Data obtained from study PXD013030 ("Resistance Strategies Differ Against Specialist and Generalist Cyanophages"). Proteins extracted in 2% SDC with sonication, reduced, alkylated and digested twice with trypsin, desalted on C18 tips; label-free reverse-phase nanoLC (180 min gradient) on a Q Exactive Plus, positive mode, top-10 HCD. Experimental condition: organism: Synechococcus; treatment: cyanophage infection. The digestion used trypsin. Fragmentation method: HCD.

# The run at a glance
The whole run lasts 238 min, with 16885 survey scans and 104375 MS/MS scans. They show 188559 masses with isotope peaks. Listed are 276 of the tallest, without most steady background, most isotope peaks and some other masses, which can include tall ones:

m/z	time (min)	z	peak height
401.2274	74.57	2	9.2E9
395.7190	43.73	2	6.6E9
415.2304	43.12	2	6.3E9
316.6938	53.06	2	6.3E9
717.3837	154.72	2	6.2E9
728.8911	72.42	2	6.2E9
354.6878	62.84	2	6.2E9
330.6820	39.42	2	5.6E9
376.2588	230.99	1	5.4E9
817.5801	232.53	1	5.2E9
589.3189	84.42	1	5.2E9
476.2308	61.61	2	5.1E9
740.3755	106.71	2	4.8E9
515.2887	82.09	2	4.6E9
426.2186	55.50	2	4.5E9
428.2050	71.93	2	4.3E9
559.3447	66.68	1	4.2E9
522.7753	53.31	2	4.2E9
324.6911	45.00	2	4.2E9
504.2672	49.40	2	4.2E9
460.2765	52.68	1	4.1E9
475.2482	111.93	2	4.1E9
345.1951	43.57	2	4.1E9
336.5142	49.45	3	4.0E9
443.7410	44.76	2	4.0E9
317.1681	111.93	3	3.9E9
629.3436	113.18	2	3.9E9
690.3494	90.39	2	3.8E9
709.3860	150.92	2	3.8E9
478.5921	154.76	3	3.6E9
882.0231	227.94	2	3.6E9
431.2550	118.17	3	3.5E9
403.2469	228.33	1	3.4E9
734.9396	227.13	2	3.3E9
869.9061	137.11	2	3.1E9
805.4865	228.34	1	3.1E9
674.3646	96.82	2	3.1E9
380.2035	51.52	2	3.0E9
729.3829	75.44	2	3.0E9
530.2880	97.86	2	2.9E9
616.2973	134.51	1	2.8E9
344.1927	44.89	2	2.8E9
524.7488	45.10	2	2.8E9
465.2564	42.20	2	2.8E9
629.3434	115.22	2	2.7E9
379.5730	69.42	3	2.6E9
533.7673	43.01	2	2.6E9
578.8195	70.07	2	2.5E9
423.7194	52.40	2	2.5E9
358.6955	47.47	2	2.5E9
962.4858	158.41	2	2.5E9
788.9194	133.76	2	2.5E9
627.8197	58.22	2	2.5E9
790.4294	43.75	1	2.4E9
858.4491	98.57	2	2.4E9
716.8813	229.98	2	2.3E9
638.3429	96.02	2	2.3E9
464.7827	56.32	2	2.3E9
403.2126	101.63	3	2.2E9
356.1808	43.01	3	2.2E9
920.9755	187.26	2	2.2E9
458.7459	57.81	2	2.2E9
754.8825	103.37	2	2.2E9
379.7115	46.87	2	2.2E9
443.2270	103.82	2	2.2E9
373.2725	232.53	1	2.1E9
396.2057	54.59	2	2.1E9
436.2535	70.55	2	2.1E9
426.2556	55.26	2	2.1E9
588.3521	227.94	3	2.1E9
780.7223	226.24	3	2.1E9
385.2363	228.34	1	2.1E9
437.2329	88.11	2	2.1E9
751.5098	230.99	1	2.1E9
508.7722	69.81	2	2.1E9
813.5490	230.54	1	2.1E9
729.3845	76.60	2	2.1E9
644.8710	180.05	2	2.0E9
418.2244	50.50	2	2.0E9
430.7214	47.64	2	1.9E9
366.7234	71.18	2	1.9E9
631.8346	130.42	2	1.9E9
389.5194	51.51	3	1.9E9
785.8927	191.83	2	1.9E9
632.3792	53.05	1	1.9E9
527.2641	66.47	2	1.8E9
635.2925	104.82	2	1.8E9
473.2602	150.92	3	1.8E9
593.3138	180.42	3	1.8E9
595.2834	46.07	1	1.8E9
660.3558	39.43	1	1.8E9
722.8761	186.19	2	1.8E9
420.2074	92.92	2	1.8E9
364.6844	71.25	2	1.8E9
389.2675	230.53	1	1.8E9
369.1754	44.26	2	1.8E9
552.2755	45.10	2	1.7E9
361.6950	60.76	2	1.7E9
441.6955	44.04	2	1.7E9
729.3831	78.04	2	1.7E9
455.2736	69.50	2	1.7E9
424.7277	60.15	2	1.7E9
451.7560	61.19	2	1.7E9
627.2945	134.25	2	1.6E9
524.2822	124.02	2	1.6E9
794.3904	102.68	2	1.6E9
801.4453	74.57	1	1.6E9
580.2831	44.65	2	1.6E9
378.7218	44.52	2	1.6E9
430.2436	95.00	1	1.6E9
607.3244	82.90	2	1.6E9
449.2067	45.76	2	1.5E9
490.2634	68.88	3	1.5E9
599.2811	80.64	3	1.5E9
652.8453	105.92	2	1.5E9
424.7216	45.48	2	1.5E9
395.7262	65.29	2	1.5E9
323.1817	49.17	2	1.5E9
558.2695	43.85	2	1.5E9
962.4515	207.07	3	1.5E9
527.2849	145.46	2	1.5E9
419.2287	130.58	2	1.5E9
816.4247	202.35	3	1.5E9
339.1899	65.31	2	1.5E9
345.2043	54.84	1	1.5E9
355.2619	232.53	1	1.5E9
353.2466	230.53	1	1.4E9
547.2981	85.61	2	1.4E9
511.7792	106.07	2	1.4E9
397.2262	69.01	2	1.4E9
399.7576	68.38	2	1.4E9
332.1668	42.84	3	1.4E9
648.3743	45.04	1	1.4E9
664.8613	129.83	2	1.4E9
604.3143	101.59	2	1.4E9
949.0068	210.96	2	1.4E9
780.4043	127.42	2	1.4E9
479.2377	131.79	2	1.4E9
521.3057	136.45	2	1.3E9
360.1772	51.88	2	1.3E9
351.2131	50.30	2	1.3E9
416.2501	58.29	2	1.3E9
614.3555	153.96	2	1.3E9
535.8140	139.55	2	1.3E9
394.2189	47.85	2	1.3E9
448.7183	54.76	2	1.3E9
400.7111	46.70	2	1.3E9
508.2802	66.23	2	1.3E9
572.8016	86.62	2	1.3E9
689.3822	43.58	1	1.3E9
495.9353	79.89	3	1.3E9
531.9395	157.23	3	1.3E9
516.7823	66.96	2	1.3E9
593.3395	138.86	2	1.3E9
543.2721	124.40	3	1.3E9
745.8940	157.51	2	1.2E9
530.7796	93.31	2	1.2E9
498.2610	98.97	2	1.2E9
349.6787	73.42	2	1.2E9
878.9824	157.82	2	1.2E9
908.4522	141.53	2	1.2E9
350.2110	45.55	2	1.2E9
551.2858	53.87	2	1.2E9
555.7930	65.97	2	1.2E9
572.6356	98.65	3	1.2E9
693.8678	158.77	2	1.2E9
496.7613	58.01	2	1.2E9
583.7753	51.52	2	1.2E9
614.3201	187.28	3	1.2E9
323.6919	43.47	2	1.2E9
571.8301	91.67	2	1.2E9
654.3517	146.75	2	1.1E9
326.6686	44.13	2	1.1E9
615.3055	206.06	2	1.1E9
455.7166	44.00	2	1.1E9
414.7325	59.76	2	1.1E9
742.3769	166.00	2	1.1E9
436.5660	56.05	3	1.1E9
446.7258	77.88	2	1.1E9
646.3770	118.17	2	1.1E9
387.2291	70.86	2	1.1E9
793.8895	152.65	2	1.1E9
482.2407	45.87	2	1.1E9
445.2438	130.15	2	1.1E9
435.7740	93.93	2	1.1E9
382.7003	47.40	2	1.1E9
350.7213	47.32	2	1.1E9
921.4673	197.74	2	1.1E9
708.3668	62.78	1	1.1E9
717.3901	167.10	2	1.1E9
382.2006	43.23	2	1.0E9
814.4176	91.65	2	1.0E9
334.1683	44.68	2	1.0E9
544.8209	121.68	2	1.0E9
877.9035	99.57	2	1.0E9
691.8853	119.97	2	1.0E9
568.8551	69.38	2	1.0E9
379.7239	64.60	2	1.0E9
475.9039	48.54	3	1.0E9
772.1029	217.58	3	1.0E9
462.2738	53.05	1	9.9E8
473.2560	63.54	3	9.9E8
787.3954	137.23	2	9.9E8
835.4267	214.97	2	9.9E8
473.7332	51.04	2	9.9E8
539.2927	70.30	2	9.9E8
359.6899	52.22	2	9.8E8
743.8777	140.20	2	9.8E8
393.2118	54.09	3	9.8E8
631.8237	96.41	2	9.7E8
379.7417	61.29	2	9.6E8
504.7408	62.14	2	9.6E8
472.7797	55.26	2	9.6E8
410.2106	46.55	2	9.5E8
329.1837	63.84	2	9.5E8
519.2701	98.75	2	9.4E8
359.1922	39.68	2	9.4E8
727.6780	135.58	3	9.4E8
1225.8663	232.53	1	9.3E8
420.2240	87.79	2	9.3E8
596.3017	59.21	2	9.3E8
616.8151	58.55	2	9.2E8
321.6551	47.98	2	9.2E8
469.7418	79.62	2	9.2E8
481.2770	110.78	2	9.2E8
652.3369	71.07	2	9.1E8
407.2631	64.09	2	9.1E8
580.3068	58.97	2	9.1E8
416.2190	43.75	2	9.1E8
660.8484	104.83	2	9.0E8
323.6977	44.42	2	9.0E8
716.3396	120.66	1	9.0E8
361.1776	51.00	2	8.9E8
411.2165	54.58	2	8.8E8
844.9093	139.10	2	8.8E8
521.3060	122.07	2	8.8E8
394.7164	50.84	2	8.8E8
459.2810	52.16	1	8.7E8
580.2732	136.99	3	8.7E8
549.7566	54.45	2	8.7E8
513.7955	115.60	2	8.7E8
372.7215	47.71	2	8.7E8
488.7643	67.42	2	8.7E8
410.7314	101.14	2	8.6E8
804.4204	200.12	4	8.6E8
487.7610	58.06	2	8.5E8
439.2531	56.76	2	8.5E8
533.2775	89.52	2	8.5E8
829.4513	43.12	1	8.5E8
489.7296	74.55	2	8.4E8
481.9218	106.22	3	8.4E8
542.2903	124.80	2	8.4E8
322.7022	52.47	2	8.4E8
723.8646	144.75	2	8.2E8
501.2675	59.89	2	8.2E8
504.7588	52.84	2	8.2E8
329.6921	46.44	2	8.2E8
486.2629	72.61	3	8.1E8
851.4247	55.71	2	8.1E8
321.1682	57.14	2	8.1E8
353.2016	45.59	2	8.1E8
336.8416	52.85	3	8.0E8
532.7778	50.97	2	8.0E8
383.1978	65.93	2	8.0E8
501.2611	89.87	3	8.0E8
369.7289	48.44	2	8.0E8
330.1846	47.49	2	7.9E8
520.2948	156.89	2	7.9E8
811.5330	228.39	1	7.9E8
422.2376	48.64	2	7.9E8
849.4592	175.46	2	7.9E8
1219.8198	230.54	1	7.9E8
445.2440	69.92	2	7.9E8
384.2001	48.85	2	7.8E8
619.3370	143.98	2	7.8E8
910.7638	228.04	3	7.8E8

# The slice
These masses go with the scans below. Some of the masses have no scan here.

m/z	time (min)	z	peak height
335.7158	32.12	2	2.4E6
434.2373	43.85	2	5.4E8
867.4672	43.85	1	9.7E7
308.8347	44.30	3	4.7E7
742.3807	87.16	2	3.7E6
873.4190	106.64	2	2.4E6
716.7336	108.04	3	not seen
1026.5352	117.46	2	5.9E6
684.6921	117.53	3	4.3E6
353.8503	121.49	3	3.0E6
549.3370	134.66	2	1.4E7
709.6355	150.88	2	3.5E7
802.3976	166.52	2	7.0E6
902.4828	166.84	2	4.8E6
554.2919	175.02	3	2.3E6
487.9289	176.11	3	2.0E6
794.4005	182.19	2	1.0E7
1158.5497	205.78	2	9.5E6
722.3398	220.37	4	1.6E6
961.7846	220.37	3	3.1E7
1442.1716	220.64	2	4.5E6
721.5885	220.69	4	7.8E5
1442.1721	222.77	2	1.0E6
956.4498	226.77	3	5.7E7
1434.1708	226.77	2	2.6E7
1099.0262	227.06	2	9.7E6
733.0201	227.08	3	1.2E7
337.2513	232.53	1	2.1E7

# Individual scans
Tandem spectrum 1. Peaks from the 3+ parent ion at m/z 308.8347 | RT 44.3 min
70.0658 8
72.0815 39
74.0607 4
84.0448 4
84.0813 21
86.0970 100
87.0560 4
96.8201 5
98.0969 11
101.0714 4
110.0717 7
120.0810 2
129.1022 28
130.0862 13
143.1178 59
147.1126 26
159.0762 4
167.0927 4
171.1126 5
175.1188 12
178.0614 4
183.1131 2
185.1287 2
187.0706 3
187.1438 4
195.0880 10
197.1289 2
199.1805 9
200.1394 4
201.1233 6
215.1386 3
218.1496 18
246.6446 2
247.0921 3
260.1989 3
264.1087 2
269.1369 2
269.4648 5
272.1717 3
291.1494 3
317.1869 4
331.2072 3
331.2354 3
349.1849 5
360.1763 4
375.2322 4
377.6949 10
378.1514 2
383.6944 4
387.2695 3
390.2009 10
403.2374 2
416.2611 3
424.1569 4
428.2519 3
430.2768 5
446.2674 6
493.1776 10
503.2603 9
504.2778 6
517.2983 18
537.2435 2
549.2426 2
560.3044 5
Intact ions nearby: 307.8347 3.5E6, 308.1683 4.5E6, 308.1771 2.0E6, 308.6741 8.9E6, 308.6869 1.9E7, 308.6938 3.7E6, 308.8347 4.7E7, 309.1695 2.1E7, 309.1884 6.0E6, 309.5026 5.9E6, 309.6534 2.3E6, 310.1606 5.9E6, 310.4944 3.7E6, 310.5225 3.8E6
Marked peaks: 147.11 [y1 +K] | 74.06 [y1++] | 218.15 [y2 +A] | 331.24 [y3 +L] | 560.30 [y5 +ND] | 349.18 [y6++ +H] | 377.69 [y7++ +G] | 171.11 [b1 +(cam)-L] | 129.10 [y1-H2O] | 130.09 [y1-NH3] | 201.12 [y2-NH3] | 428.25 [y4-H2O] | 143.12 [a1] | 200.14 [a2] | 167.09 [int. GH-CO] | 185.13 [int. LA] | 195.09 [int. GH] | 424.16 [int. GHND] | 84.08 [imm. K-NH3] | 86.10 [imm. L/I] | 87.06 [imm. N] | 110.07 [imm. H]
Best candidate: (cam)-LGHNDLAK (65%) or LGH(cam)NDLAK (5%)

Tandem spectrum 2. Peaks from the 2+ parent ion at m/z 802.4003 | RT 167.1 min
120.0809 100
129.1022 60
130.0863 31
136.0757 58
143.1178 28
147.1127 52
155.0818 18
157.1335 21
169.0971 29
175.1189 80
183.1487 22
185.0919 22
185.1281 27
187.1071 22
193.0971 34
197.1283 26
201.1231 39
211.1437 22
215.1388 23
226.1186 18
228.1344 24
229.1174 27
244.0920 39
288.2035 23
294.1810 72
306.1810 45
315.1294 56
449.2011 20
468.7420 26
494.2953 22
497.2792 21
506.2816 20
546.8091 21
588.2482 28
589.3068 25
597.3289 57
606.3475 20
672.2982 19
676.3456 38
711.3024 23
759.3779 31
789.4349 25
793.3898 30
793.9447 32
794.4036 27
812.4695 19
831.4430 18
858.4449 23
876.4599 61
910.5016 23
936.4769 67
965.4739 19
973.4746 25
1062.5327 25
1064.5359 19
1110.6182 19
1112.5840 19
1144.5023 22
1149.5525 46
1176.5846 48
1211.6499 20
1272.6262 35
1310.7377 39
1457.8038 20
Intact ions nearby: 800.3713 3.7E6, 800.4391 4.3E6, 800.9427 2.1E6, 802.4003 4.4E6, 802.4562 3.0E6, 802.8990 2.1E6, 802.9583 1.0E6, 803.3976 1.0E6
Marked peaks: 175.12 [y1 +R] | 288.20 [y2 +L] | 589.31 [y5 +GPM(ox)] | 676.35 [y6 +S] | 789.43 [y7 +L] | 876.46 [y8 +S] | 1062.53 [y9 +W] | 1176.58 [y10 +N] | 244.09 [b2 +QD] | 315.13 [b3 +A] | 858.44 [y8-H2O] | 1112.58 [y10-CH4SO] | 1272.63 [y11-NH3] | 711.30 [b6-NH3] | 793.39 [parent-H2O++]
Best candidate: QDAINWSLSGPM(ox)LR (99%)

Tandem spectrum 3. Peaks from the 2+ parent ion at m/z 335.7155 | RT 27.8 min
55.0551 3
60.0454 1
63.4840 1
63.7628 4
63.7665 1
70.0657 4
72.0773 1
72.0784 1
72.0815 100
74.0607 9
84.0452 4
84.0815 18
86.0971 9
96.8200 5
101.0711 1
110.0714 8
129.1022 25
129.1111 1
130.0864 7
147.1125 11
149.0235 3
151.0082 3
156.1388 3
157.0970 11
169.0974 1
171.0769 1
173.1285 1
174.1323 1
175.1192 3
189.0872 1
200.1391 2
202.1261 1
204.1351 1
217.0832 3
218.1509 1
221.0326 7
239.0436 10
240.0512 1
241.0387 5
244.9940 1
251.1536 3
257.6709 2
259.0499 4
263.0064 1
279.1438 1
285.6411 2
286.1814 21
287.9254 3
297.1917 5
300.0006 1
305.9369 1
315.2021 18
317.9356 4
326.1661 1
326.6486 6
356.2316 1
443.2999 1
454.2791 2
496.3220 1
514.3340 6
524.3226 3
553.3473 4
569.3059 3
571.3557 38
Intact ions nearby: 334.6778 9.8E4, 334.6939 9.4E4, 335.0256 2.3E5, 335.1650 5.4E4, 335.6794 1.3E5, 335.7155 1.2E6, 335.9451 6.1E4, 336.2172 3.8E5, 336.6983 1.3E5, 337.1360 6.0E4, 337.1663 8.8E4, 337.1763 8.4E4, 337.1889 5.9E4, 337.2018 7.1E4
Marked peaks: 147.11 [y1 +K] | 218.15 [y2 +A] | 315.20 [y3 +P] | 443.30 [y4 +K] | 514.33 [y5 +A] | 257.67 [y5++] | 571.36 [y6 +G] | 286.18 [y6++] | 157.10 [b2 +VG] | 356.23 [b4 +AK] | 524.32 [b6 +PA] | 130.09 [y1-NH3] | 297.19 [y3-H2O] | 129.10 [a2] | 200.14 [a3] | 496.32 [a6] | 169.10 [int. PA] | 70.07 [imm. P] | 72.08 [imm. V] | 84.08 [imm. K-NH3]
Best candidate: VGAKPAK (99%)

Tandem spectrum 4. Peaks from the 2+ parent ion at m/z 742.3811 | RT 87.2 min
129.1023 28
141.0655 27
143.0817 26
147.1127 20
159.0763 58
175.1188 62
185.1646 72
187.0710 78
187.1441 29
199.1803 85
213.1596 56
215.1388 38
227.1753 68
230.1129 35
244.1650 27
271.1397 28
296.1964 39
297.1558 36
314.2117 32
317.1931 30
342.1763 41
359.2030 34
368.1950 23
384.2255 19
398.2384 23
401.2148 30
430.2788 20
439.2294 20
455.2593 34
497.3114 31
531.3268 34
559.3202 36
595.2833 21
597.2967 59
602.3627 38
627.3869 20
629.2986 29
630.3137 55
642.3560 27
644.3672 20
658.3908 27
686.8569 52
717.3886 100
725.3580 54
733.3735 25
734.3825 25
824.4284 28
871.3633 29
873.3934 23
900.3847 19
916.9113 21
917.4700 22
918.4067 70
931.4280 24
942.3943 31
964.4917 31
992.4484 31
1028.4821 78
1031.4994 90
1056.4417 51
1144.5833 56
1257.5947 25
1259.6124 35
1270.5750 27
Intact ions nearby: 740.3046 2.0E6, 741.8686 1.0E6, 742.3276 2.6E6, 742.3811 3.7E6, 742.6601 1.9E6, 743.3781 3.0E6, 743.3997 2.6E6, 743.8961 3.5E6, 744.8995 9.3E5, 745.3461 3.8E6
Marked peaks: 175.12 [y1 +R] | 439.23 [y3 +TY] | 597.30 [y5 +GT] | 725.36 [y6 +Q] | 824.43 [y7 +V] | 1028.48 [y9 +GM(ox)] | 1257.59 [y11 +TQ] | 629.30 [y11++] | 227.18 [b2 +LL] | 199.18 [a2] | 733.37 [parent-H2O++]
Best candidate: LLTQGM(ox)VQGTTYR (99%)

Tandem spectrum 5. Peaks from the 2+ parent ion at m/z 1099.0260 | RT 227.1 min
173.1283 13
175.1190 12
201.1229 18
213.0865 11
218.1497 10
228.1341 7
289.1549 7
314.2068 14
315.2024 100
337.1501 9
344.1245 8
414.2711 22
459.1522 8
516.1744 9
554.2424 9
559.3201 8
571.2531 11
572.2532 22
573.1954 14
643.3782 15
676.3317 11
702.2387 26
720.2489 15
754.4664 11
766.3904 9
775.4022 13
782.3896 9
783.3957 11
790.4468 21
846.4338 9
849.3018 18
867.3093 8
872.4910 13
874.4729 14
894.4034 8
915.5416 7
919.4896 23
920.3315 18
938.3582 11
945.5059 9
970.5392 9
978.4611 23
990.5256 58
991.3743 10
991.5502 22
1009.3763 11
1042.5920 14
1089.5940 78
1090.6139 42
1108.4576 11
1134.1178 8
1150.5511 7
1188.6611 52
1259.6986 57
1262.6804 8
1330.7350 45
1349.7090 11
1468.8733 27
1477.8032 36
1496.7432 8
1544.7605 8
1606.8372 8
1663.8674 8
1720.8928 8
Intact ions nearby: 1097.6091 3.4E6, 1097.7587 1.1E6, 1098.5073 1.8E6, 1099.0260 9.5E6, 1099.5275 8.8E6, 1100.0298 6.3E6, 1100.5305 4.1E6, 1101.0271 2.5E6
Marked peaks: 218.15 [y2 +AK] | 315.20 [y3 +P] | 414.27 [y4 +V] | 643.38 [y6 +TQ] | 790.45 [y7 +F] | 919.49 [y8 +E] | 990.53 [y9 +A] | 1089.59 [y10 +V] | 1188.66 [y11 +V] | 1259.70 [y12 +A] | 1330.74 [y13 +A] | 1477.80 [y14 +F] | 1606.84 [y15 +E] | 1663.87 [y16 +G] | 1720.89 [y17 +G] | 720.25 [b7] | 938.36 [b9 +FA] | 1108.46 [b11 +AV] | 201.12 [y2-NH3] | 213.09 [b2-H2O] | 344.12 [b3-H2O] | 459.15 [b4-H2O] | 516.17 [b5-H2O] | 573.20 [b6-H2O] | 702.24 [b7-H2O] | 849.30 [b8-H2O] | 991.37 [b10-H2O] | 228.13 [int. QV]
Best candidate: ETMDGGEFAAVVAEFTQVPAK (99%)

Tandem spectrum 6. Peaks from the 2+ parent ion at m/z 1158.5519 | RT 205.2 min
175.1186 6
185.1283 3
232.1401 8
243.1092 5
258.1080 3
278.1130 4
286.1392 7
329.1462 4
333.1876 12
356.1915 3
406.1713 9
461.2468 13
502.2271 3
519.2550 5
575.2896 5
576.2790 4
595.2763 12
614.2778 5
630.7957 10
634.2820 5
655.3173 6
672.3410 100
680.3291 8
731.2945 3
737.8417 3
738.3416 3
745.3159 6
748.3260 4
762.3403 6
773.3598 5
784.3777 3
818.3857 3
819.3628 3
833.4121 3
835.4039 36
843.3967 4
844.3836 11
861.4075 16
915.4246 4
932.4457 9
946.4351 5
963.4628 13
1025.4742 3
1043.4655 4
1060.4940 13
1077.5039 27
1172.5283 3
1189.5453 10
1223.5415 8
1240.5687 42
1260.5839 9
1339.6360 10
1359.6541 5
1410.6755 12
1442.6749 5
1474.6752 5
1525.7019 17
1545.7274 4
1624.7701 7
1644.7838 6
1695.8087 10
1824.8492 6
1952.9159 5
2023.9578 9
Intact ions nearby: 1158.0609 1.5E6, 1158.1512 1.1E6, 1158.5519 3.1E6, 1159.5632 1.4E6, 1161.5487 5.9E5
Marked peaks: no ion series assigned
Best candidate: unidentified

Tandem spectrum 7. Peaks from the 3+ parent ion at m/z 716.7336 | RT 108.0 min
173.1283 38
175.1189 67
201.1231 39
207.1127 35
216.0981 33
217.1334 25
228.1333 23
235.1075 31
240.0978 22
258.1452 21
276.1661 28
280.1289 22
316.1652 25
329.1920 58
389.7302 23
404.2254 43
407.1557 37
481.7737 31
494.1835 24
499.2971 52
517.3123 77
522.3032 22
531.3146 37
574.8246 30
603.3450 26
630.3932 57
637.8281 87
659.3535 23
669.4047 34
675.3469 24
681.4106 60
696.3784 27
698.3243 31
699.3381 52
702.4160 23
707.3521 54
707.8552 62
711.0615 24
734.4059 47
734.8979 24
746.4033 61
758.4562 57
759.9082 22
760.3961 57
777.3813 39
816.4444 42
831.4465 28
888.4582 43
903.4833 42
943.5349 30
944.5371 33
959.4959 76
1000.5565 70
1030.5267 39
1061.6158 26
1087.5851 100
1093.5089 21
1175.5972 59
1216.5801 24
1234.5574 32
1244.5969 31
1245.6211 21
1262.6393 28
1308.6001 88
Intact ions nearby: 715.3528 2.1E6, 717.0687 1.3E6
Marked peaks: 175.12 [y1 +R] | 276.17 [y2 +T] | 404.23 [y3 +Q] | 517.31 [y4 +L] | 630.39 [y5 +L] | 758.46 [y6 +Q] | 943.53 [y8 +GQ] | 1000.56 [y9 +G] | 1087.59 [y10 +S] | 734.41 [y14++] | 681.41 [b6] | 389.73 [b7++ +P] | 481.77 [b9++ +PS] | 1061.62 [b10 +V] | 531.31 [b10++] | 574.82 [b11++ +S] | 603.35 [b12++ +G] | 759.91 [b15++ +GQQ] | 816.44 [b16++ +L] | 499.30 [y4-H2O] | 944.54 [b9-H2O] | 522.30 [b10-H2O++] | 711.06 [parent-NH3+++]
Best candidate: KLRPGEPPSVSGGQQLLQTR (99%)

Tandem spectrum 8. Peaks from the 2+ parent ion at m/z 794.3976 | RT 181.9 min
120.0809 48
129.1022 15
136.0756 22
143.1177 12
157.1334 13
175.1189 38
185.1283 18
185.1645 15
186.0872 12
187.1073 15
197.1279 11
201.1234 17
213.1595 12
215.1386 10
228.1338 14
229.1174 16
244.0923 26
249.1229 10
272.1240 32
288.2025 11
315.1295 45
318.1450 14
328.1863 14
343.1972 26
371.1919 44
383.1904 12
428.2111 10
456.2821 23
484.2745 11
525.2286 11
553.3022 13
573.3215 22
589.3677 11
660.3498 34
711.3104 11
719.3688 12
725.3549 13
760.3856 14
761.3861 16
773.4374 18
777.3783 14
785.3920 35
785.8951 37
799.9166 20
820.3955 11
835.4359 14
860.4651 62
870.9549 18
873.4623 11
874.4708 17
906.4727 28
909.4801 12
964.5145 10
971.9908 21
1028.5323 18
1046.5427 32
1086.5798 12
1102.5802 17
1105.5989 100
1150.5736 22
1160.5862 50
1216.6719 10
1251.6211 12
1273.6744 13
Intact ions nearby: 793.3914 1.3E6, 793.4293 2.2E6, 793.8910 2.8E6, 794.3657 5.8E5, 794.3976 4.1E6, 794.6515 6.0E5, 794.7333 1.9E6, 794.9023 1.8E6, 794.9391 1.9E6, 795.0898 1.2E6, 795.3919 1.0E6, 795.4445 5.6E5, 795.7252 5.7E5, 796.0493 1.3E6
Relative to scan 2, this peptide measures about 16.01 Da lighter. Shared peaks include that scan's b2, b3, y1 and y2. Moved by the same mass: scan 2's y6 to 660.35, y7 to 773.44, y8 to 860.47, y9 to 1046.54, y10 to 1160.59.
Marked peaks: 175.12 [y1 +R] | 288.20 [y2 +L] | 573.32 [y5 +GPM] | 660.35 [y6 +S] | 773.44 [y7 +L] | 860.47 [y8 +S] | 1046.54 [y9 +W] | 1160.59 [y10 +N] | 1273.67 [y11 +I] | 244.09 [b2 +QD] | 315.13 [b3 +A] | 428.21 [b4 +I] | 1028.53 [y9-H2O] | 525.23 [b5-NH3] | 711.31 [b6-NH3] | 785.39 [parent-H2O++] | 785.90 [parent-H2O++ 13C]
Best candidate: QDAINWSLSGPMLR (99%)

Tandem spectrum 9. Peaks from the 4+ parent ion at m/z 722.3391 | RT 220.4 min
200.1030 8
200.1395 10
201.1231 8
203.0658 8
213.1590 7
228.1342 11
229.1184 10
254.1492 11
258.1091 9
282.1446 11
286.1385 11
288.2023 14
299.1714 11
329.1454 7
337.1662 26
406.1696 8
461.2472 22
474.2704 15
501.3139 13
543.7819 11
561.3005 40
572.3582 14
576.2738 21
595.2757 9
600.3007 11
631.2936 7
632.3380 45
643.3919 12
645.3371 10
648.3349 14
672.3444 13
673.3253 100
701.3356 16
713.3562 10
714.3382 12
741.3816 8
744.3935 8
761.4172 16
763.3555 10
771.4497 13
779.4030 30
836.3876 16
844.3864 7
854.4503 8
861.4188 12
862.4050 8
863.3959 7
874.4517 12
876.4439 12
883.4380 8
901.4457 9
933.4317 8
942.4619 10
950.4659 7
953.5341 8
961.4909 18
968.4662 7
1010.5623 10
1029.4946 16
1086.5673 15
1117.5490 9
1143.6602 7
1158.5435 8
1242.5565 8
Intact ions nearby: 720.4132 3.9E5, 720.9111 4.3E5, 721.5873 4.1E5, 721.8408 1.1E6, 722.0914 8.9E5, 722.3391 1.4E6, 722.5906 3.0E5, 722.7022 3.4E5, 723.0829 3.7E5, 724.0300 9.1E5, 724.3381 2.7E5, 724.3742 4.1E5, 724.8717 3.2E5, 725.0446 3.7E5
Marked peaks: 288.20 [y2 +LR] | 474.27 [y4 +GE] | 561.30 [y5 +S] | 632.34 [y6 +A] | 779.40 [y7 +F] | 942.46 [y8 +Y] | 1029.49 [y9 +S] | 1158.54 [y10 +E] | 203.07 [b2 +SD] | 600.30 [b6] | 763.36 [b7 +Y] | 876.44 [b8 +L] | 299.17 [int. QGL]
Best candidate: SDVQGLYLDTASM(ox)TNLESYFASGELR isolated at M+3 (70%) or SDVQGLYLDTASM(ox)TN(deam)LESYFASGELR isolated at M+2 (15%)

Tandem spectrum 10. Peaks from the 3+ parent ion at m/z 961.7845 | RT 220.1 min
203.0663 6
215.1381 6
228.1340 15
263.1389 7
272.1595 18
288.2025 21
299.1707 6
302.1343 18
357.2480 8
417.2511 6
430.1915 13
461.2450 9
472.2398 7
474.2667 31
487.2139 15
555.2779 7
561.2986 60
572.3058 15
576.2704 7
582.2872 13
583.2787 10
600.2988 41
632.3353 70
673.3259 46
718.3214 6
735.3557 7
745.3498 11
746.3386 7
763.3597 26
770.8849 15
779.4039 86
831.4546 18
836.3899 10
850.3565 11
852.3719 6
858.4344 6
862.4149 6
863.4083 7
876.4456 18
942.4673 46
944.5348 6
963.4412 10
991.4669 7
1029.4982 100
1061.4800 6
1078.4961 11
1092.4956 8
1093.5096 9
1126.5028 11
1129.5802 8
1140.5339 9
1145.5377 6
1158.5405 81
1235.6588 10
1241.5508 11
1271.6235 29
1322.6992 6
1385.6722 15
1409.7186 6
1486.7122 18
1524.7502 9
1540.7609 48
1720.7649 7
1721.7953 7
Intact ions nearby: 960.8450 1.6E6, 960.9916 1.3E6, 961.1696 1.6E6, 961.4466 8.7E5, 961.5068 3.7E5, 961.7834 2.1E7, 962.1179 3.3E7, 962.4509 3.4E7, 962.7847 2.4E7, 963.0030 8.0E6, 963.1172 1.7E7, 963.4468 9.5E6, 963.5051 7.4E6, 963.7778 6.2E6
Marked peaks: 288.20 [y2 +LR] | 474.27 [y4 +GE] | 561.30 [y5 +S] | 632.34 [y6 +A] | 779.40 [y7 +F] | 942.47 [y8 +Y] | 1029.50 [y9 +S] | 1158.54 [y10 +E] | 1271.62 [y11 +L] | 1385.67 [y12 +N] | 1486.71 [y13 +T] | 203.07 [b2 +SD] | 302.13 [b3 +V] | 430.19 [b4 +Q] | 487.21 [b5 +G] | 600.30 [b6 +L] | 763.36 [b7 +Y] | 876.45 [b8 +L] | 991.47 [b9 +D] | 1140.53 [y10-H2O] | 582.29 [b6-H2O] | 745.35 [b7-H2O] | 746.34 [b7-NH3] | 858.43 [b8-H2O] | 1145.54 [b11-H2O] | 572.31 [a6] | 228.13 [int. VQ] | 299.17 [int. QGL]
Best candidate: SDVQGLYLDTASM(ox)TNLESYFASGELR (99%)

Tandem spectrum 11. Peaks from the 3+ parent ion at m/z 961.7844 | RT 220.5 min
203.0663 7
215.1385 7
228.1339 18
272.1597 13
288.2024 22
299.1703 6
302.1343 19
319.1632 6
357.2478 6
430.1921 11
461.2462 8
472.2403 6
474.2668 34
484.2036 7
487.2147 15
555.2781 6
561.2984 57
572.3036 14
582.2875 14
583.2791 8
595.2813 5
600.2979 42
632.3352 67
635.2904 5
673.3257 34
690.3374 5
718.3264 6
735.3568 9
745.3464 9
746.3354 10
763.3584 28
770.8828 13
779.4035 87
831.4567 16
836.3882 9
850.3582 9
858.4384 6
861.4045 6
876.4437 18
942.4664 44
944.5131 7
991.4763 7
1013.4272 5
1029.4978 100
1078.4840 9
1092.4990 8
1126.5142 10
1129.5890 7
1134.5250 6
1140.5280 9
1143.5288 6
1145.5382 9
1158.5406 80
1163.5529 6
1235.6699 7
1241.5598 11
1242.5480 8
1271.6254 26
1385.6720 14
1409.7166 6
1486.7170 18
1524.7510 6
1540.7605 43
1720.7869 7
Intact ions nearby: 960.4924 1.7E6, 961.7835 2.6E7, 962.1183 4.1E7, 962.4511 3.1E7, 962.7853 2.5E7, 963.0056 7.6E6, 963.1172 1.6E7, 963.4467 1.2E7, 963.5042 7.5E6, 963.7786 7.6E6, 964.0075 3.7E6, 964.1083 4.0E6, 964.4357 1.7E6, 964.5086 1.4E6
The same precursor as scan 10 and at about the same time. The peaks in common include that scan's y6, y7, y8, y9, y10, y11, y12 and y13.
Marked peaks: 288.20 [y2 +LR] | 474.27 [y4 +GE] | 561.30 [y5 +S] | 632.34 [y6 +A] | 779.40 [y7 +F] | 942.47 [y8 +Y] | 1029.50 [y9 +S] | 1158.54 [y10 +E] | 1271.63 [y11 +L] | 1385.67 [y12 +N] | 1486.72 [y13 +T] | 1720.79 [y15 +SM(ox)] | 861.40 [y23+++] | 203.07 [b2 +SD] | 302.13 [b3 +V] | 430.19 [b4 +Q] | 487.21 [b5 +G] | 600.30 [b6 +L] | 763.36 [b7 +Y] | 876.44 [b8 +L] | 991.48 [b9 +D] | 1163.55 [b11 +TA] | 1140.53 [y10-H2O] | 582.29 [b6-H2O] | 745.35 [b7-H2O] | 746.34 [b7-NH3] | 858.44 [b8-H2O] | 1145.54 [b11-H2O] | 572.30 [a6] | 228.13 [int. VQ] | 299.17 [int. QGL]
Best candidate: SDVQGLYLDTASM(ox)TNLESYFASGELR (99%)

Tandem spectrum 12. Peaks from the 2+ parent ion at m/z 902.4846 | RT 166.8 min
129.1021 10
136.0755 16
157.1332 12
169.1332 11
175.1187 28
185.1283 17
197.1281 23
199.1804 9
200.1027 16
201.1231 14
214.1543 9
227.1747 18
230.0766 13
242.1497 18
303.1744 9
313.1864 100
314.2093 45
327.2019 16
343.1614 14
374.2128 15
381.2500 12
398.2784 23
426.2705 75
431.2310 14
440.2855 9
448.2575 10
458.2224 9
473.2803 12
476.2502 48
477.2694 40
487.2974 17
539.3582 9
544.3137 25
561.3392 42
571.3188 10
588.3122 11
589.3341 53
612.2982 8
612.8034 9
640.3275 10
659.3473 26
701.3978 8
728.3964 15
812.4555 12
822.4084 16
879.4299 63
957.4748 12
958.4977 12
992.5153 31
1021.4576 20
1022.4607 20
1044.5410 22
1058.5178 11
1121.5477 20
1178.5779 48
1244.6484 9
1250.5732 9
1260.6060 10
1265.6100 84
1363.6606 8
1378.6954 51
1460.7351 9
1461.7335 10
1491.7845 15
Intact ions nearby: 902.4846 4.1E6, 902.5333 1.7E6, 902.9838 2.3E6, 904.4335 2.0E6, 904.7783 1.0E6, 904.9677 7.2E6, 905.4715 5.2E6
Marked peaks: 175.12 [y1 +R] | 303.17 [y2 +Q] | 374.21 [y3 +A] | 487.30 [y4 +I] | 659.35 [y6 +GD] | 822.41 [y7 +Y] | 879.43 [y8 +G] | 992.52 [y9 +L] | 1121.55 [y10 +E] | 1178.58 [y11 +G] | 1265.61 [y12 +S] | 1378.70 [y13 +L] | 1491.78 [y14 +I] | 185.13 [b2 +IA] | 313.19 [b3 +Q] | 426.27 [b4 +I] | 539.36 [b5 +L] | 812.46 [b8 +SGE] | 157.13 [a2] | 398.28 [a4] | 199.18 [int. IL-CO] | 200.10 [int. AQ] | 201.12 [int. LS] | 214.15 [int. QI-CO] | 227.17 [int. IL] | 242.15 [int. QI] | 314.21 [int. ILS] | 136.08 [imm. Y]
Best candidate: IAQILSGELGYGDIAQR (99%)

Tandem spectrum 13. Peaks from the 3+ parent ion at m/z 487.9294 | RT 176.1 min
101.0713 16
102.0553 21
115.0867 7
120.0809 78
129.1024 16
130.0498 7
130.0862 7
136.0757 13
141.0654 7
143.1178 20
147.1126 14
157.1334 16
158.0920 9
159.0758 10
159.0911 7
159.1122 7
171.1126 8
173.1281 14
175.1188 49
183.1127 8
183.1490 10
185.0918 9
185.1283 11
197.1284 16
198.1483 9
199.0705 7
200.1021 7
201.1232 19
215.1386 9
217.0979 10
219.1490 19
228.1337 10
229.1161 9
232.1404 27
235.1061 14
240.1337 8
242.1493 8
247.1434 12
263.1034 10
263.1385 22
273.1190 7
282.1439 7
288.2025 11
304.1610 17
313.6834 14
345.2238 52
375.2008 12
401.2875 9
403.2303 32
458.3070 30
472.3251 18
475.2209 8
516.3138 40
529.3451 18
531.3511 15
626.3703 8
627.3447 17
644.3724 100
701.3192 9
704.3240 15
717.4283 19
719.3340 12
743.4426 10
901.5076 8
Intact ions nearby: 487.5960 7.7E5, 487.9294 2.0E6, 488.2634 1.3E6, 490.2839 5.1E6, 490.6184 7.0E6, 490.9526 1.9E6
Marked peaks: 175.12 [y1 +R] | 304.16 [y2 +E] | 403.23 [y3 +V] | 516.31 [y4 +L] | 644.37 [y5 +Q] | 901.51 [y8 +SGL] | 263.10 [b2 +FD] | 704.32 [b7] | 158.09 [y1-NH3] | 627.34 [y5-NH3] | 313.68 [y5-H2O++] | 235.11 [a2] | 101.07 [imm. Q] | 102.06 [imm. E] | 120.08 [imm. F]
Best candidate: FDPSLSGLQLVER isolated at M+1 (99%)

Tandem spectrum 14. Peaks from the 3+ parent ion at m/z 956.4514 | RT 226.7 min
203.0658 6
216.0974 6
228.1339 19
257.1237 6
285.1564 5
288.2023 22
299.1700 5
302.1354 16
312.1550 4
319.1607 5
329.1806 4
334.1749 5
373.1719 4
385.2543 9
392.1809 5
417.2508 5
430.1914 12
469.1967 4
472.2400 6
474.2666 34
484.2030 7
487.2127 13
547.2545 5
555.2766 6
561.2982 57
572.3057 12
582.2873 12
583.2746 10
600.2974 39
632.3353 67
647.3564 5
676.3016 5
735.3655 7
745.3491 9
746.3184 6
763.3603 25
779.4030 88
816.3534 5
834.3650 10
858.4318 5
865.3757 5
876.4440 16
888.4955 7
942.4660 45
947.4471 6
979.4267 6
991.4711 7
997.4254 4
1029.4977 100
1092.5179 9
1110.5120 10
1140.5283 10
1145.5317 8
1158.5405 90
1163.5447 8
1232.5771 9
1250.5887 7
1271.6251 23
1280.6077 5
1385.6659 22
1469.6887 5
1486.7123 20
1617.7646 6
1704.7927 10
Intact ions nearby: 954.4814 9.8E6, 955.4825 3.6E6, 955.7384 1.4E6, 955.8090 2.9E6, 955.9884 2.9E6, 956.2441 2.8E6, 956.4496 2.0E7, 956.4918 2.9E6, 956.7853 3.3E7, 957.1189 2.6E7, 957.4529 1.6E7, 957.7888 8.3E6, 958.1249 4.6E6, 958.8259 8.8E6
Against scan 11, this peptide measures about 16.00 Da lighter. Shared peaks include that scan's y6, y7, y8, y9, y10, y11, y12 and y13. Shifted by that mass: that scan's y15 to 1704.79.
Marked peaks: 288.20 [y2 +LR] | 474.27 [y4 +GE] | 561.30 [y5 +S] | 632.34 [y6 +A] | 779.40 [y7 +F] | 942.47 [y8 +Y] | 1029.50 [y9 +S] | 1158.54 [y10 +E] | 1271.63 [y11 +L] | 1385.67 [y12 +N] | 1486.71 [y13 +T] | 1617.76 [y14 +M] | 1704.79 [y15 +S] | 203.07 [b2 +SD] | 302.14 [b3 +V] | 430.19 [b4 +Q] | 487.21 [b5 +G] | 600.30 [b6 +L] | 763.36 [b7 +Y] | 876.44 [b8 +L] | 991.47 [b9 +D] | 1092.52 [b10 +T] | 1163.54 [b11 +A] | 1250.59 [b12 +S] | 1140.53 [y10-H2O] | 1469.69 [y13-NH3] | 582.29 [b6-H2O] | 583.27 [b6-NH3] | 745.35 [b7-H2O] | 858.43 [b8-H2O] | 1232.58 [b12-H2O] | 572.31 [a6] | 735.37 [a7] | 216.10 [int. TN] | 228.13 [int. VQ] | 285.16 [int. VQG] | 299.17 [int. QGL] | 329.18 [int. TNL] | 334.17 [int. GLY] | 392.18 [int. YLD]
Best candidate: SDVQGLYLDTASMTNLESYFASGELR (99%)

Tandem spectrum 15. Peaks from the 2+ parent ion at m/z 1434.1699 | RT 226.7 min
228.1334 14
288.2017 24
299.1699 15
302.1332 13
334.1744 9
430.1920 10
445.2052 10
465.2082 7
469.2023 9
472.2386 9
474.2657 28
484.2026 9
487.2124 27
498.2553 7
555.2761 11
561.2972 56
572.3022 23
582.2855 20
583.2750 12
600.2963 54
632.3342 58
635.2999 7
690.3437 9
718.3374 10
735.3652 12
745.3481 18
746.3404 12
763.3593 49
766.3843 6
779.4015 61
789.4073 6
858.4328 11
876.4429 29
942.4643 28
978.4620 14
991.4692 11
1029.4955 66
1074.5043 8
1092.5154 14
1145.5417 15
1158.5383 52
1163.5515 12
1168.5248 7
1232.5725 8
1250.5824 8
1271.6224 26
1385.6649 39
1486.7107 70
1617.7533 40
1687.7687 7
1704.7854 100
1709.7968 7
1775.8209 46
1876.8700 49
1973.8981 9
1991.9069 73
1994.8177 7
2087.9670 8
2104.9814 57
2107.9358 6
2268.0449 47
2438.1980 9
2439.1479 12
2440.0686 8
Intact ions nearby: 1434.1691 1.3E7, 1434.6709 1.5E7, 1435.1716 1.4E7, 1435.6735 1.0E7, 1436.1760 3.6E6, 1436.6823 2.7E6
Same neutral mass as scan 14, at another charge and at about the same time. Shared peaks include that scan's y8, y9, y10, y11, y12, y13, y14 and y15.
Marked peaks: 288.20 [y2 +LR] | 474.27 [y4 +GE] | 561.30 [y5 +S] | 632.33 [y6 +A] | 779.40 [y7 +F] | 942.46 [y8 +Y] | 1029.50 [y9 +S] | 1158.54 [y10 +E] | 1271.62 [y11 +L] | 1385.66 [y12 +N] | 1486.71 [y13 +T] | 1617.75 [y14 +M] | 1704.79 [y15 +S] | 1775.82 [y16 +A] | 1876.87 [y17 +T] | 1991.91 [y18 +D] | 2104.98 [y19 +L] | 2268.04 [y20 +Y] | 302.13 [b3 +SDV] | 430.19 [b4 +Q] | 487.21 [b5 +G] | 600.30 [b6 +L] | 763.36 [b7 +Y] | 876.44 [b8 +L] | 991.47 [b9 +D] | 1092.52 [b10 +T] | 1163.55 [b11 +A] | 1250.58 [b12 +S] | 1709.80 [b16] | 1687.77 [y15-NH3] | 1973.90 [y18-H2O] | 2087.97 [y19-NH3] | 469.20 [b5-H2O] | 582.29 [b6-H2O] | 583.28 [b6-NH3] | 745.35 [b7-H2O] | 858.43 [b8-H2O] | 1074.50 [b10-H2O] | 1145.54 [b11-H2O] | 1232.57 [b12-H2O] | 572.30 [a6] | 735.37 [a7] | 228.13 [int. VQ] | 299.17 [int. QGL] | 334.17 [int. GLY]
Best candidate: SDVQGLYLDTASMTNLESYFASGELR (99%)

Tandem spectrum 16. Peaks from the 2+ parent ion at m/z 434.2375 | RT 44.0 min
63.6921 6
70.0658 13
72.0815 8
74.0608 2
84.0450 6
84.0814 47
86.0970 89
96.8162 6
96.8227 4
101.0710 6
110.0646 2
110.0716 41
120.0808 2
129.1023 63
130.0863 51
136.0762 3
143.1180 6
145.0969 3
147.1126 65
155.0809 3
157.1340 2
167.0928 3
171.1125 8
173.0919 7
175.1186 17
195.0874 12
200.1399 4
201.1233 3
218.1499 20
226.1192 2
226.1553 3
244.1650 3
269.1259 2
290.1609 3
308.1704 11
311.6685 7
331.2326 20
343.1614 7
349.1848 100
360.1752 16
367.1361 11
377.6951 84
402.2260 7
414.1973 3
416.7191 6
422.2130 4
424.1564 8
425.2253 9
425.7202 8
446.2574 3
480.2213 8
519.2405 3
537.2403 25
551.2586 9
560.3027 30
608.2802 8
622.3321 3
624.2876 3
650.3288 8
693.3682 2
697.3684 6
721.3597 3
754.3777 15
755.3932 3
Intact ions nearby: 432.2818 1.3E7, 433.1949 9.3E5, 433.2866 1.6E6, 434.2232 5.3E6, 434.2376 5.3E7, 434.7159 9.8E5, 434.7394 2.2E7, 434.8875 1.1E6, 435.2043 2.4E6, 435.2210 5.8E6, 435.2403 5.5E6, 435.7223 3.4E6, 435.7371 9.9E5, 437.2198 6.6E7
Marked peaks: 147.11 [y1 +K] | 218.15 [y2 +A] | 331.23 [y3 +L] | 446.26 [y4 +D] | 560.30 [y5 +N] | 697.37 [y6 +H] | 349.18 [y6++] | 754.38 [y7 +G] | 377.70 [y7++] | 171.11 [b2 +LG] | 308.17 [b3 +H] | 422.21 [b4 +N] | 537.24 [b5 +D] | 269.13 [b5++] | 650.33 [b6 +L] | 721.36 [b7 +A] | 129.10 [y1-H2O] | 130.09 [y1-NH3] | 200.14 [y2-H2O] | 201.12 [y2-NH3] | 290.16 [b3-H2O] | 143.12 [a2] | 622.33 [a6] | 693.37 [a7] | 425.23 [parent-H2O++] | 425.72 [parent-NH3++] | 167.09 [int. GH-CO] | 195.09 [int. GH] | 343.16 [int. NDL] | 367.14 [int. HND] | 414.20 [int. NDLA] | 424.16 [int. GHND] | 480.22 [int. HNDL] | 84.08 [imm. K-NH3] | 86.10 [imm. L/I] | 110.07 [imm. H]
Best candidate: LGHNDLAK (99%)

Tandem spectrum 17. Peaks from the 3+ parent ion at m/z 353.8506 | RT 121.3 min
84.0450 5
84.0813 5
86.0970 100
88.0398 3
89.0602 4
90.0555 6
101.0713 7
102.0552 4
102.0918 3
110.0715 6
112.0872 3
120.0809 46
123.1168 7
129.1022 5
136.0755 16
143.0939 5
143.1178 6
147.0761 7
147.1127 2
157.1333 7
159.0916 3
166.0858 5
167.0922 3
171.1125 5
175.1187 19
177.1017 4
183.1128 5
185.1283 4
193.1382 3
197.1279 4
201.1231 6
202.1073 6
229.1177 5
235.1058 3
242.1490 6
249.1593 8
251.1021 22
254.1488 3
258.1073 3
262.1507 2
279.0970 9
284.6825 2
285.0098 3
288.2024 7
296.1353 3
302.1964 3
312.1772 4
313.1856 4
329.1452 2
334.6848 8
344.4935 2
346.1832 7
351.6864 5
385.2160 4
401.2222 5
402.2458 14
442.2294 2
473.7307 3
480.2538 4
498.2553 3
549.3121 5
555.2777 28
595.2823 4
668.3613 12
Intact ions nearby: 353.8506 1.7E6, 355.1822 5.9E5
Marked peaks: 175.12 [y1 +R] | 312.18 [y2 +H] | 498.26 [y3 +W] | 555.28 [y4 +G] | 668.36 [y5 +L] | 334.68 [y5++] | 473.73 [y7++ +DY] | 229.12 [b2 +LD] | 201.12 [a2] | 143.12 [int. LG-CO] | 171.11 [int. LG] | 251.10 [int. DY-CO] | 279.10 [int. DY] | 86.10 [imm. L/I] | 88.04 [imm. D] | 110.07 [imm. H] | 112.09 [imm. R-NH3] | 136.08 [imm. Y] | 159.09 [imm. W]
Best candidate: LDYLGWHR (99%)

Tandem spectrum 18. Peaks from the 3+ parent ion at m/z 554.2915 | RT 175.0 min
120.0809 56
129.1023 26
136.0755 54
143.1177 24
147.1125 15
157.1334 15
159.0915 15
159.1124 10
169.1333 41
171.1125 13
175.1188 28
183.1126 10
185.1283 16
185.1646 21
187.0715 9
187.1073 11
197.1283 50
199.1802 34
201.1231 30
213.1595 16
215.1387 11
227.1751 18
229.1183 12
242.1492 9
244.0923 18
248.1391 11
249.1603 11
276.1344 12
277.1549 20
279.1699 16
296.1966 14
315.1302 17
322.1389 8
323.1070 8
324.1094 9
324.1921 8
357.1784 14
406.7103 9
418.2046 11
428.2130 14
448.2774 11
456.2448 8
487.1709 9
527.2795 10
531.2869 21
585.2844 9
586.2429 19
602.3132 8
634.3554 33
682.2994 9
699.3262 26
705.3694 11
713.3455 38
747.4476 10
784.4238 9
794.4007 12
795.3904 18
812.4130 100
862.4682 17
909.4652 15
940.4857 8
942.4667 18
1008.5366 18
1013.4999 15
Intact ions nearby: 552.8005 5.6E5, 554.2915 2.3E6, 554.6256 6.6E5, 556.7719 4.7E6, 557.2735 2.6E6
Marked peaks: 147.11 [y1 +K] | 448.28 [y4 +STL] | 634.36 [y5 +W] | 747.45 [y6 +I] | 862.47 [y7 +D] | 187.07 [b2 +AD] | 315.13 [b3 +Q] | 428.21 [b4 +I] | 527.28 [b5 +V] | 129.10 [y1-H2O] | 159.09 [imm. W]
Best candidate: ADQIVSNADIWSTLK (90%)

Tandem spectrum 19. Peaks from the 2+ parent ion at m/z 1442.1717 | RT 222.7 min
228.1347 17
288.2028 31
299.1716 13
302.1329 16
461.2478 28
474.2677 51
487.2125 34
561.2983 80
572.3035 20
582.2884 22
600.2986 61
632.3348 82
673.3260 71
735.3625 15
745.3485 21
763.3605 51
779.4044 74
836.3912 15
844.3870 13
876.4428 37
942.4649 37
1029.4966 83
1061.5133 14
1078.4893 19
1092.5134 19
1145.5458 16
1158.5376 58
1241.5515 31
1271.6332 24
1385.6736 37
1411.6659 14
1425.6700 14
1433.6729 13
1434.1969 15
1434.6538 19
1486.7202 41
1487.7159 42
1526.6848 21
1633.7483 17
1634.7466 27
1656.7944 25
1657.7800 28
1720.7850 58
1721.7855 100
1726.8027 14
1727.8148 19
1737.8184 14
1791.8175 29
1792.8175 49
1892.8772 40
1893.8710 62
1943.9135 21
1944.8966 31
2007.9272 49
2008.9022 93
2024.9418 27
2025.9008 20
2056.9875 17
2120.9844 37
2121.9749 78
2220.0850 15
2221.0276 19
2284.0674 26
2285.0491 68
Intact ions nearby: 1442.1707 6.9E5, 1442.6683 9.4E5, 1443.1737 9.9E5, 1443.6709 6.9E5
Same neutral mass as scan 11, in a different charge state, but 2 min later. Recurring here: that scan's y7, y8, y9, y10, y11, y12, y13 and y15.
Marked peaks: 288.20 [y2 +LR] | 474.27 [y4 +GE] | 561.30 [y5 +S] | 632.33 [y6 +A] | 779.40 [y7 +F] | 942.46 [y8 +Y] | 1029.50 [y9 +S] | 1158.54 [y10 +E] | 1271.63 [y11 +L] | 1385.67 [y12 +N] | 1486.72 [y13 +T] | 1633.75 [y14 +M(ox)] | 1720.79 [y15 +S] | 1791.82 [y16 +A] | 1892.88 [y17 +T] | 2120.98 [y19 +LD] | 2284.07 [y20 +Y] | 302.13 [b3 +SDV] | 487.21 [b5 +QG] | 600.30 [b6 +L] | 763.36 [b7 +Y] | 876.44 [b8 +L] | 1092.51 [b10 +DT] | 1656.79 [y15-CH4SO] | 1727.81 [y16-CH4SO] | 2056.99 [y19-CH4SO] | 582.29 [b6-H2O] | 745.35 [b7-H2O] | 1145.55 [b11-H2O] | 572.30 [a6] | 735.36 [a7] | 1433.67 [parent-NH3++] | 228.13 [int. VQ] | 299.17 [int. QGL] | 1487.72 [y13 13C] | 1634.75 [y14 13C] | 1721.79 [y15 13C] | 1792.82 [y16 13C] | 1893.87 [y17 13C] | 2121.97 [y19 13C]
Best candidate: SDVQGLYLDTASM(ox)TNLESYFASGELR (99%)

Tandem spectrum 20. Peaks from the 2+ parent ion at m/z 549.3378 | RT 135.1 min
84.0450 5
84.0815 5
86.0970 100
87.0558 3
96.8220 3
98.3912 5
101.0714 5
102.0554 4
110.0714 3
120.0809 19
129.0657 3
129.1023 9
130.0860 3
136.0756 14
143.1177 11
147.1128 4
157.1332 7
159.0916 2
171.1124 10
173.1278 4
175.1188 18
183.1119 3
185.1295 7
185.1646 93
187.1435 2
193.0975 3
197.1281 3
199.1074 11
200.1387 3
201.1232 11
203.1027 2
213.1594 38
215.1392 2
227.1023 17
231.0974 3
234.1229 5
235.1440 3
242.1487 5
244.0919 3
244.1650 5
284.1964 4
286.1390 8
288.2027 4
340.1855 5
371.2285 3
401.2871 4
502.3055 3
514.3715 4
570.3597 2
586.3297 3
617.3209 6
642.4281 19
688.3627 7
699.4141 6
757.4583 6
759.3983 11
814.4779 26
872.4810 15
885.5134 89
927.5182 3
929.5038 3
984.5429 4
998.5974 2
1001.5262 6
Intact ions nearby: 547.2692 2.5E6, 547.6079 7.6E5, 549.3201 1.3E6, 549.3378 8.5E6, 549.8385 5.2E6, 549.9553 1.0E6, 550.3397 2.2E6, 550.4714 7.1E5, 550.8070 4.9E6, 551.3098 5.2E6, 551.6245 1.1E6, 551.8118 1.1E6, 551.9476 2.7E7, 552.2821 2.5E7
Marked peaks: 175.12 [y1 +R] | 288.20 [y2 +L] | 401.29 [y3 +L] | 514.37 [y4 +L] | 642.43 [y6 +GA] | 757.46 [y7 +D] | 814.48 [y8 +G] | 885.51 [y9 +A] | 998.60 [y10 +I] | 213.16 [b2 +VI] | 284.20 [b3 +A] | 185.16 [a2] | 101.07 [int. AG-CO] | 129.07 [int. AG] | 157.13 [int. IA-CO] | 185.13 [int. IA] | 242.15 [int. IAG] | 244.09 [int. AGD] | 86.10 [imm. L/I]
Best candidate: VIAGDGALLLR (99%)

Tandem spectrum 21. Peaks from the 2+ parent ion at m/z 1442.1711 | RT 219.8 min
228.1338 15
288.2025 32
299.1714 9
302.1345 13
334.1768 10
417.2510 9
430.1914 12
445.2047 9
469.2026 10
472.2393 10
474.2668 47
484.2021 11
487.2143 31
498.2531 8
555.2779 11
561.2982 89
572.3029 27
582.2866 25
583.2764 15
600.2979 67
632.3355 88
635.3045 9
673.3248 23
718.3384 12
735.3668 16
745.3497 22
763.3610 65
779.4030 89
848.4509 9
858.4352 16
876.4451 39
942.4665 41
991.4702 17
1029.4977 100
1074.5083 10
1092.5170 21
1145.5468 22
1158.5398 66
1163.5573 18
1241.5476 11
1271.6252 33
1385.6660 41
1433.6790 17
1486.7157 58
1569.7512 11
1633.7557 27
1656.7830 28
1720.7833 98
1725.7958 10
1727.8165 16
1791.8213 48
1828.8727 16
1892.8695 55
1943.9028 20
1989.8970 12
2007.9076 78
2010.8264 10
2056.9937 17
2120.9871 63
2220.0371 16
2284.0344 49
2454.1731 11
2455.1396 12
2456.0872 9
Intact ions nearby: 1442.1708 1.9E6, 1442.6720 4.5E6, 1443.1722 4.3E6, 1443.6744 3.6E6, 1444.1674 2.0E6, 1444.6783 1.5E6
Same precursor as scan 19, but 3 min earlier. Shared peaks include scan 19's y12, y13, y14, y15, y16, y17, y19 and y20.
Marked peaks: 288.20 [y2 +LR] | 474.27 [y4 +GE] | 561.30 [y5 +S] | 632.34 [y6 +A] | 779.40 [y7 +F] | 942.47 [y8 +Y] | 1029.50 [y9 +S] | 1158.54 [y10 +E] | 1271.63 [y11 +L] | 1385.67 [y12 +N] | 1486.72 [y13 +T] | 1633.76 [y14 +M(ox)] | 1720.78 [y15 +S] | 1791.82 [y16 +A] | 1892.87 [y17 +T] | 2007.91 [y18 +D] | 2120.99 [y19 +L] | 2284.03 [y20 +Y] | 302.13 [b3 +SDV] | 430.19 [b4 +Q] | 487.21 [b5 +G] | 600.30 [b6 +L] | 763.36 [b7 +Y] | 876.45 [b8 +L] | 991.47 [b9 +D] | 1092.52 [b10 +T] | 1163.56 [b11 +A] | 1725.80 [b16] | 1569.75 [y14-CH4SO] | 1656.78 [y15-CH4SO] | 1727.82 [y16-CH4SO] | 1828.87 [y17-CH4SO] | 1943.90 [y18-CH4SO] | 1989.90 [y18-H2O] | 2220.04 [y20-CH4SO] | 469.20 [b5-H2O] | 582.29 [b6-H2O] | 583.28 [b6-NH3] | 745.35 [b7-H2O] | 858.44 [b8-H2O] | 1074.51 [b10-H2O] | 1145.55 [b11-H2O] | 572.30 [a6] | 735.37 [a7] | 848.45 [a8] | 228.13 [int. VQ] | 299.17 [int. QGL] | 334.18 [int. GLY]
Best candidate: SDVQGLYLDTASM(ox)TNLESYFASGELR (99%)

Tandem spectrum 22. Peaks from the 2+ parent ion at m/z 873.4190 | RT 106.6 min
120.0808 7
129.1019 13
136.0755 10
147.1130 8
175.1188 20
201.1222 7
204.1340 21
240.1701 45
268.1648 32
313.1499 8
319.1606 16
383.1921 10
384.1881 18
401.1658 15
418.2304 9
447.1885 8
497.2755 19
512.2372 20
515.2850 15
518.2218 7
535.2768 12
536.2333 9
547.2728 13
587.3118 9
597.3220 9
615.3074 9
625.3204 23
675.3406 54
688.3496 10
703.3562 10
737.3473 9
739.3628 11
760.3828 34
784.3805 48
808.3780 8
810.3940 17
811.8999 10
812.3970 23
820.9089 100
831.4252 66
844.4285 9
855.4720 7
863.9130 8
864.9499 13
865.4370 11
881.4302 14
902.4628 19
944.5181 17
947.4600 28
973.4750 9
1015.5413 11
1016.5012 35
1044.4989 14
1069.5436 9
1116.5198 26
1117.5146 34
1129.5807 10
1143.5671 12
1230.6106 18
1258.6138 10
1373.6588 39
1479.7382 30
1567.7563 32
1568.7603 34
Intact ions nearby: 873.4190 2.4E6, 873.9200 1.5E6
Marked peaks: no ion series assigned
Best candidate: not identified

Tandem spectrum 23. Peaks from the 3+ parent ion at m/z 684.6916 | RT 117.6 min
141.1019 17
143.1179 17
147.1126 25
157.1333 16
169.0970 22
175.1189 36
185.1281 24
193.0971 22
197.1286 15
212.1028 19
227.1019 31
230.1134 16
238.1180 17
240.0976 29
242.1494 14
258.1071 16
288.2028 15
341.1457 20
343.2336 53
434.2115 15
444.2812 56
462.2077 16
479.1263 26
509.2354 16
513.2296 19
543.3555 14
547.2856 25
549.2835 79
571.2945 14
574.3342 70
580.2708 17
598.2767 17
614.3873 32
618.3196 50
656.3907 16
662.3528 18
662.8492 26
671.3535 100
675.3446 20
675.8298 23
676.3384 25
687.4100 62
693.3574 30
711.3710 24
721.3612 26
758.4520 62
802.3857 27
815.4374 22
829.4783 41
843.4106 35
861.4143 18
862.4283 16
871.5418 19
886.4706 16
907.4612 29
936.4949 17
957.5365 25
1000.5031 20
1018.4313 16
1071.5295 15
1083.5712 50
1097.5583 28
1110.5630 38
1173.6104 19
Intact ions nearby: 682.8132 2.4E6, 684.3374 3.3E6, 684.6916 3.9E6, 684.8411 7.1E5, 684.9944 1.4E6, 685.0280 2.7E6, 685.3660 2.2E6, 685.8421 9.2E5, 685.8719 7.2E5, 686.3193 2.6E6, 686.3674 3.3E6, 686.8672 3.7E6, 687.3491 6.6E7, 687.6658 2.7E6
Marked peaks: 147.11 [y1 +K] | 343.23 [y3 +PV] | 444.28 [y4 +T] | 543.36 [y5 +V] | 614.39 [y6 +A] | 829.48 [y8 +SQ] | 957.54 [y9 +Q] | 1173.61 [y11 +SE] | 671.35 [y13++ +PA] | 212.10 [b3 +GGP] | 341.15 [b4 +E] | 598.28 [b7 +SVA] | 711.37 [b8 +L] | 662.35 [y13-H2O++] | 509.24 [b6-H2O] | 580.27 [b7-H2O] | 693.36 [b8-H2O] | 513.23 [int. PASEQ] | 662.85 [y13-H2O++ 13C]
Best candidate: GGPESVALPASEQSQAVTPVK (99%)

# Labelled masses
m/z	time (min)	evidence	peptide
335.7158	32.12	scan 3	VGAKPAK
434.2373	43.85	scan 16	LGHNDLAK
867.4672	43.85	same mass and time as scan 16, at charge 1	LGHNDLAK
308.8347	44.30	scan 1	(cam)-LGHNDLAK (uncertain)
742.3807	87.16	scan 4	LLTQGM(ox)VQGTTYR
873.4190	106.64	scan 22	no label
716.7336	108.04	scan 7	KLRPGEPPSVSGGQQLLQTR
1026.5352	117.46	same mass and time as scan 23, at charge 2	GGPESVALPASEQSQAVTPVK
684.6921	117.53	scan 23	GGPESVALPASEQSQAVTPVK
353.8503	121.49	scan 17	LDYLGWHR
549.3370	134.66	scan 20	VIAGDGALLLR
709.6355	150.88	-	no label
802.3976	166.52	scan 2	QDAINWSLSGPM(ox)LR
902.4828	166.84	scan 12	IAQILSGELGYGDIAQR
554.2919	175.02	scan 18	ADQIVSNADIWSTLK
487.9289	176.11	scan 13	FDPSLSGLQLVER isolated at M+1
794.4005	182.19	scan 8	QDAINWSLSGPMLR
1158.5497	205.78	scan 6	no label
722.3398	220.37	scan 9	SDVQGLYLDTASM(ox)TNLESYFASGELR isolated at M+3 (uncertain)
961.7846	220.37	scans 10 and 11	SDVQGLYLDTASM(ox)TNLESYFASGELR
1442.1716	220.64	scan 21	SDVQGLYLDTASM(ox)TNLESYFASGELR
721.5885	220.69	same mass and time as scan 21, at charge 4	SDVQGLYLDTASM(ox)TNLESYFASGELR
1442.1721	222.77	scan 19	SDVQGLYLDTASM(ox)TNLESYFASGELR
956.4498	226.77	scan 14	SDVQGLYLDTASMTNLESYFASGELR
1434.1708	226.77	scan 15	SDVQGLYLDTASMTNLESYFASGELR
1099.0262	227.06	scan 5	ETMDGGEFAAVVAEFTQVPAK
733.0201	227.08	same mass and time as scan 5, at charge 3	ETMDGGEFAAVVAEFTQVPAK
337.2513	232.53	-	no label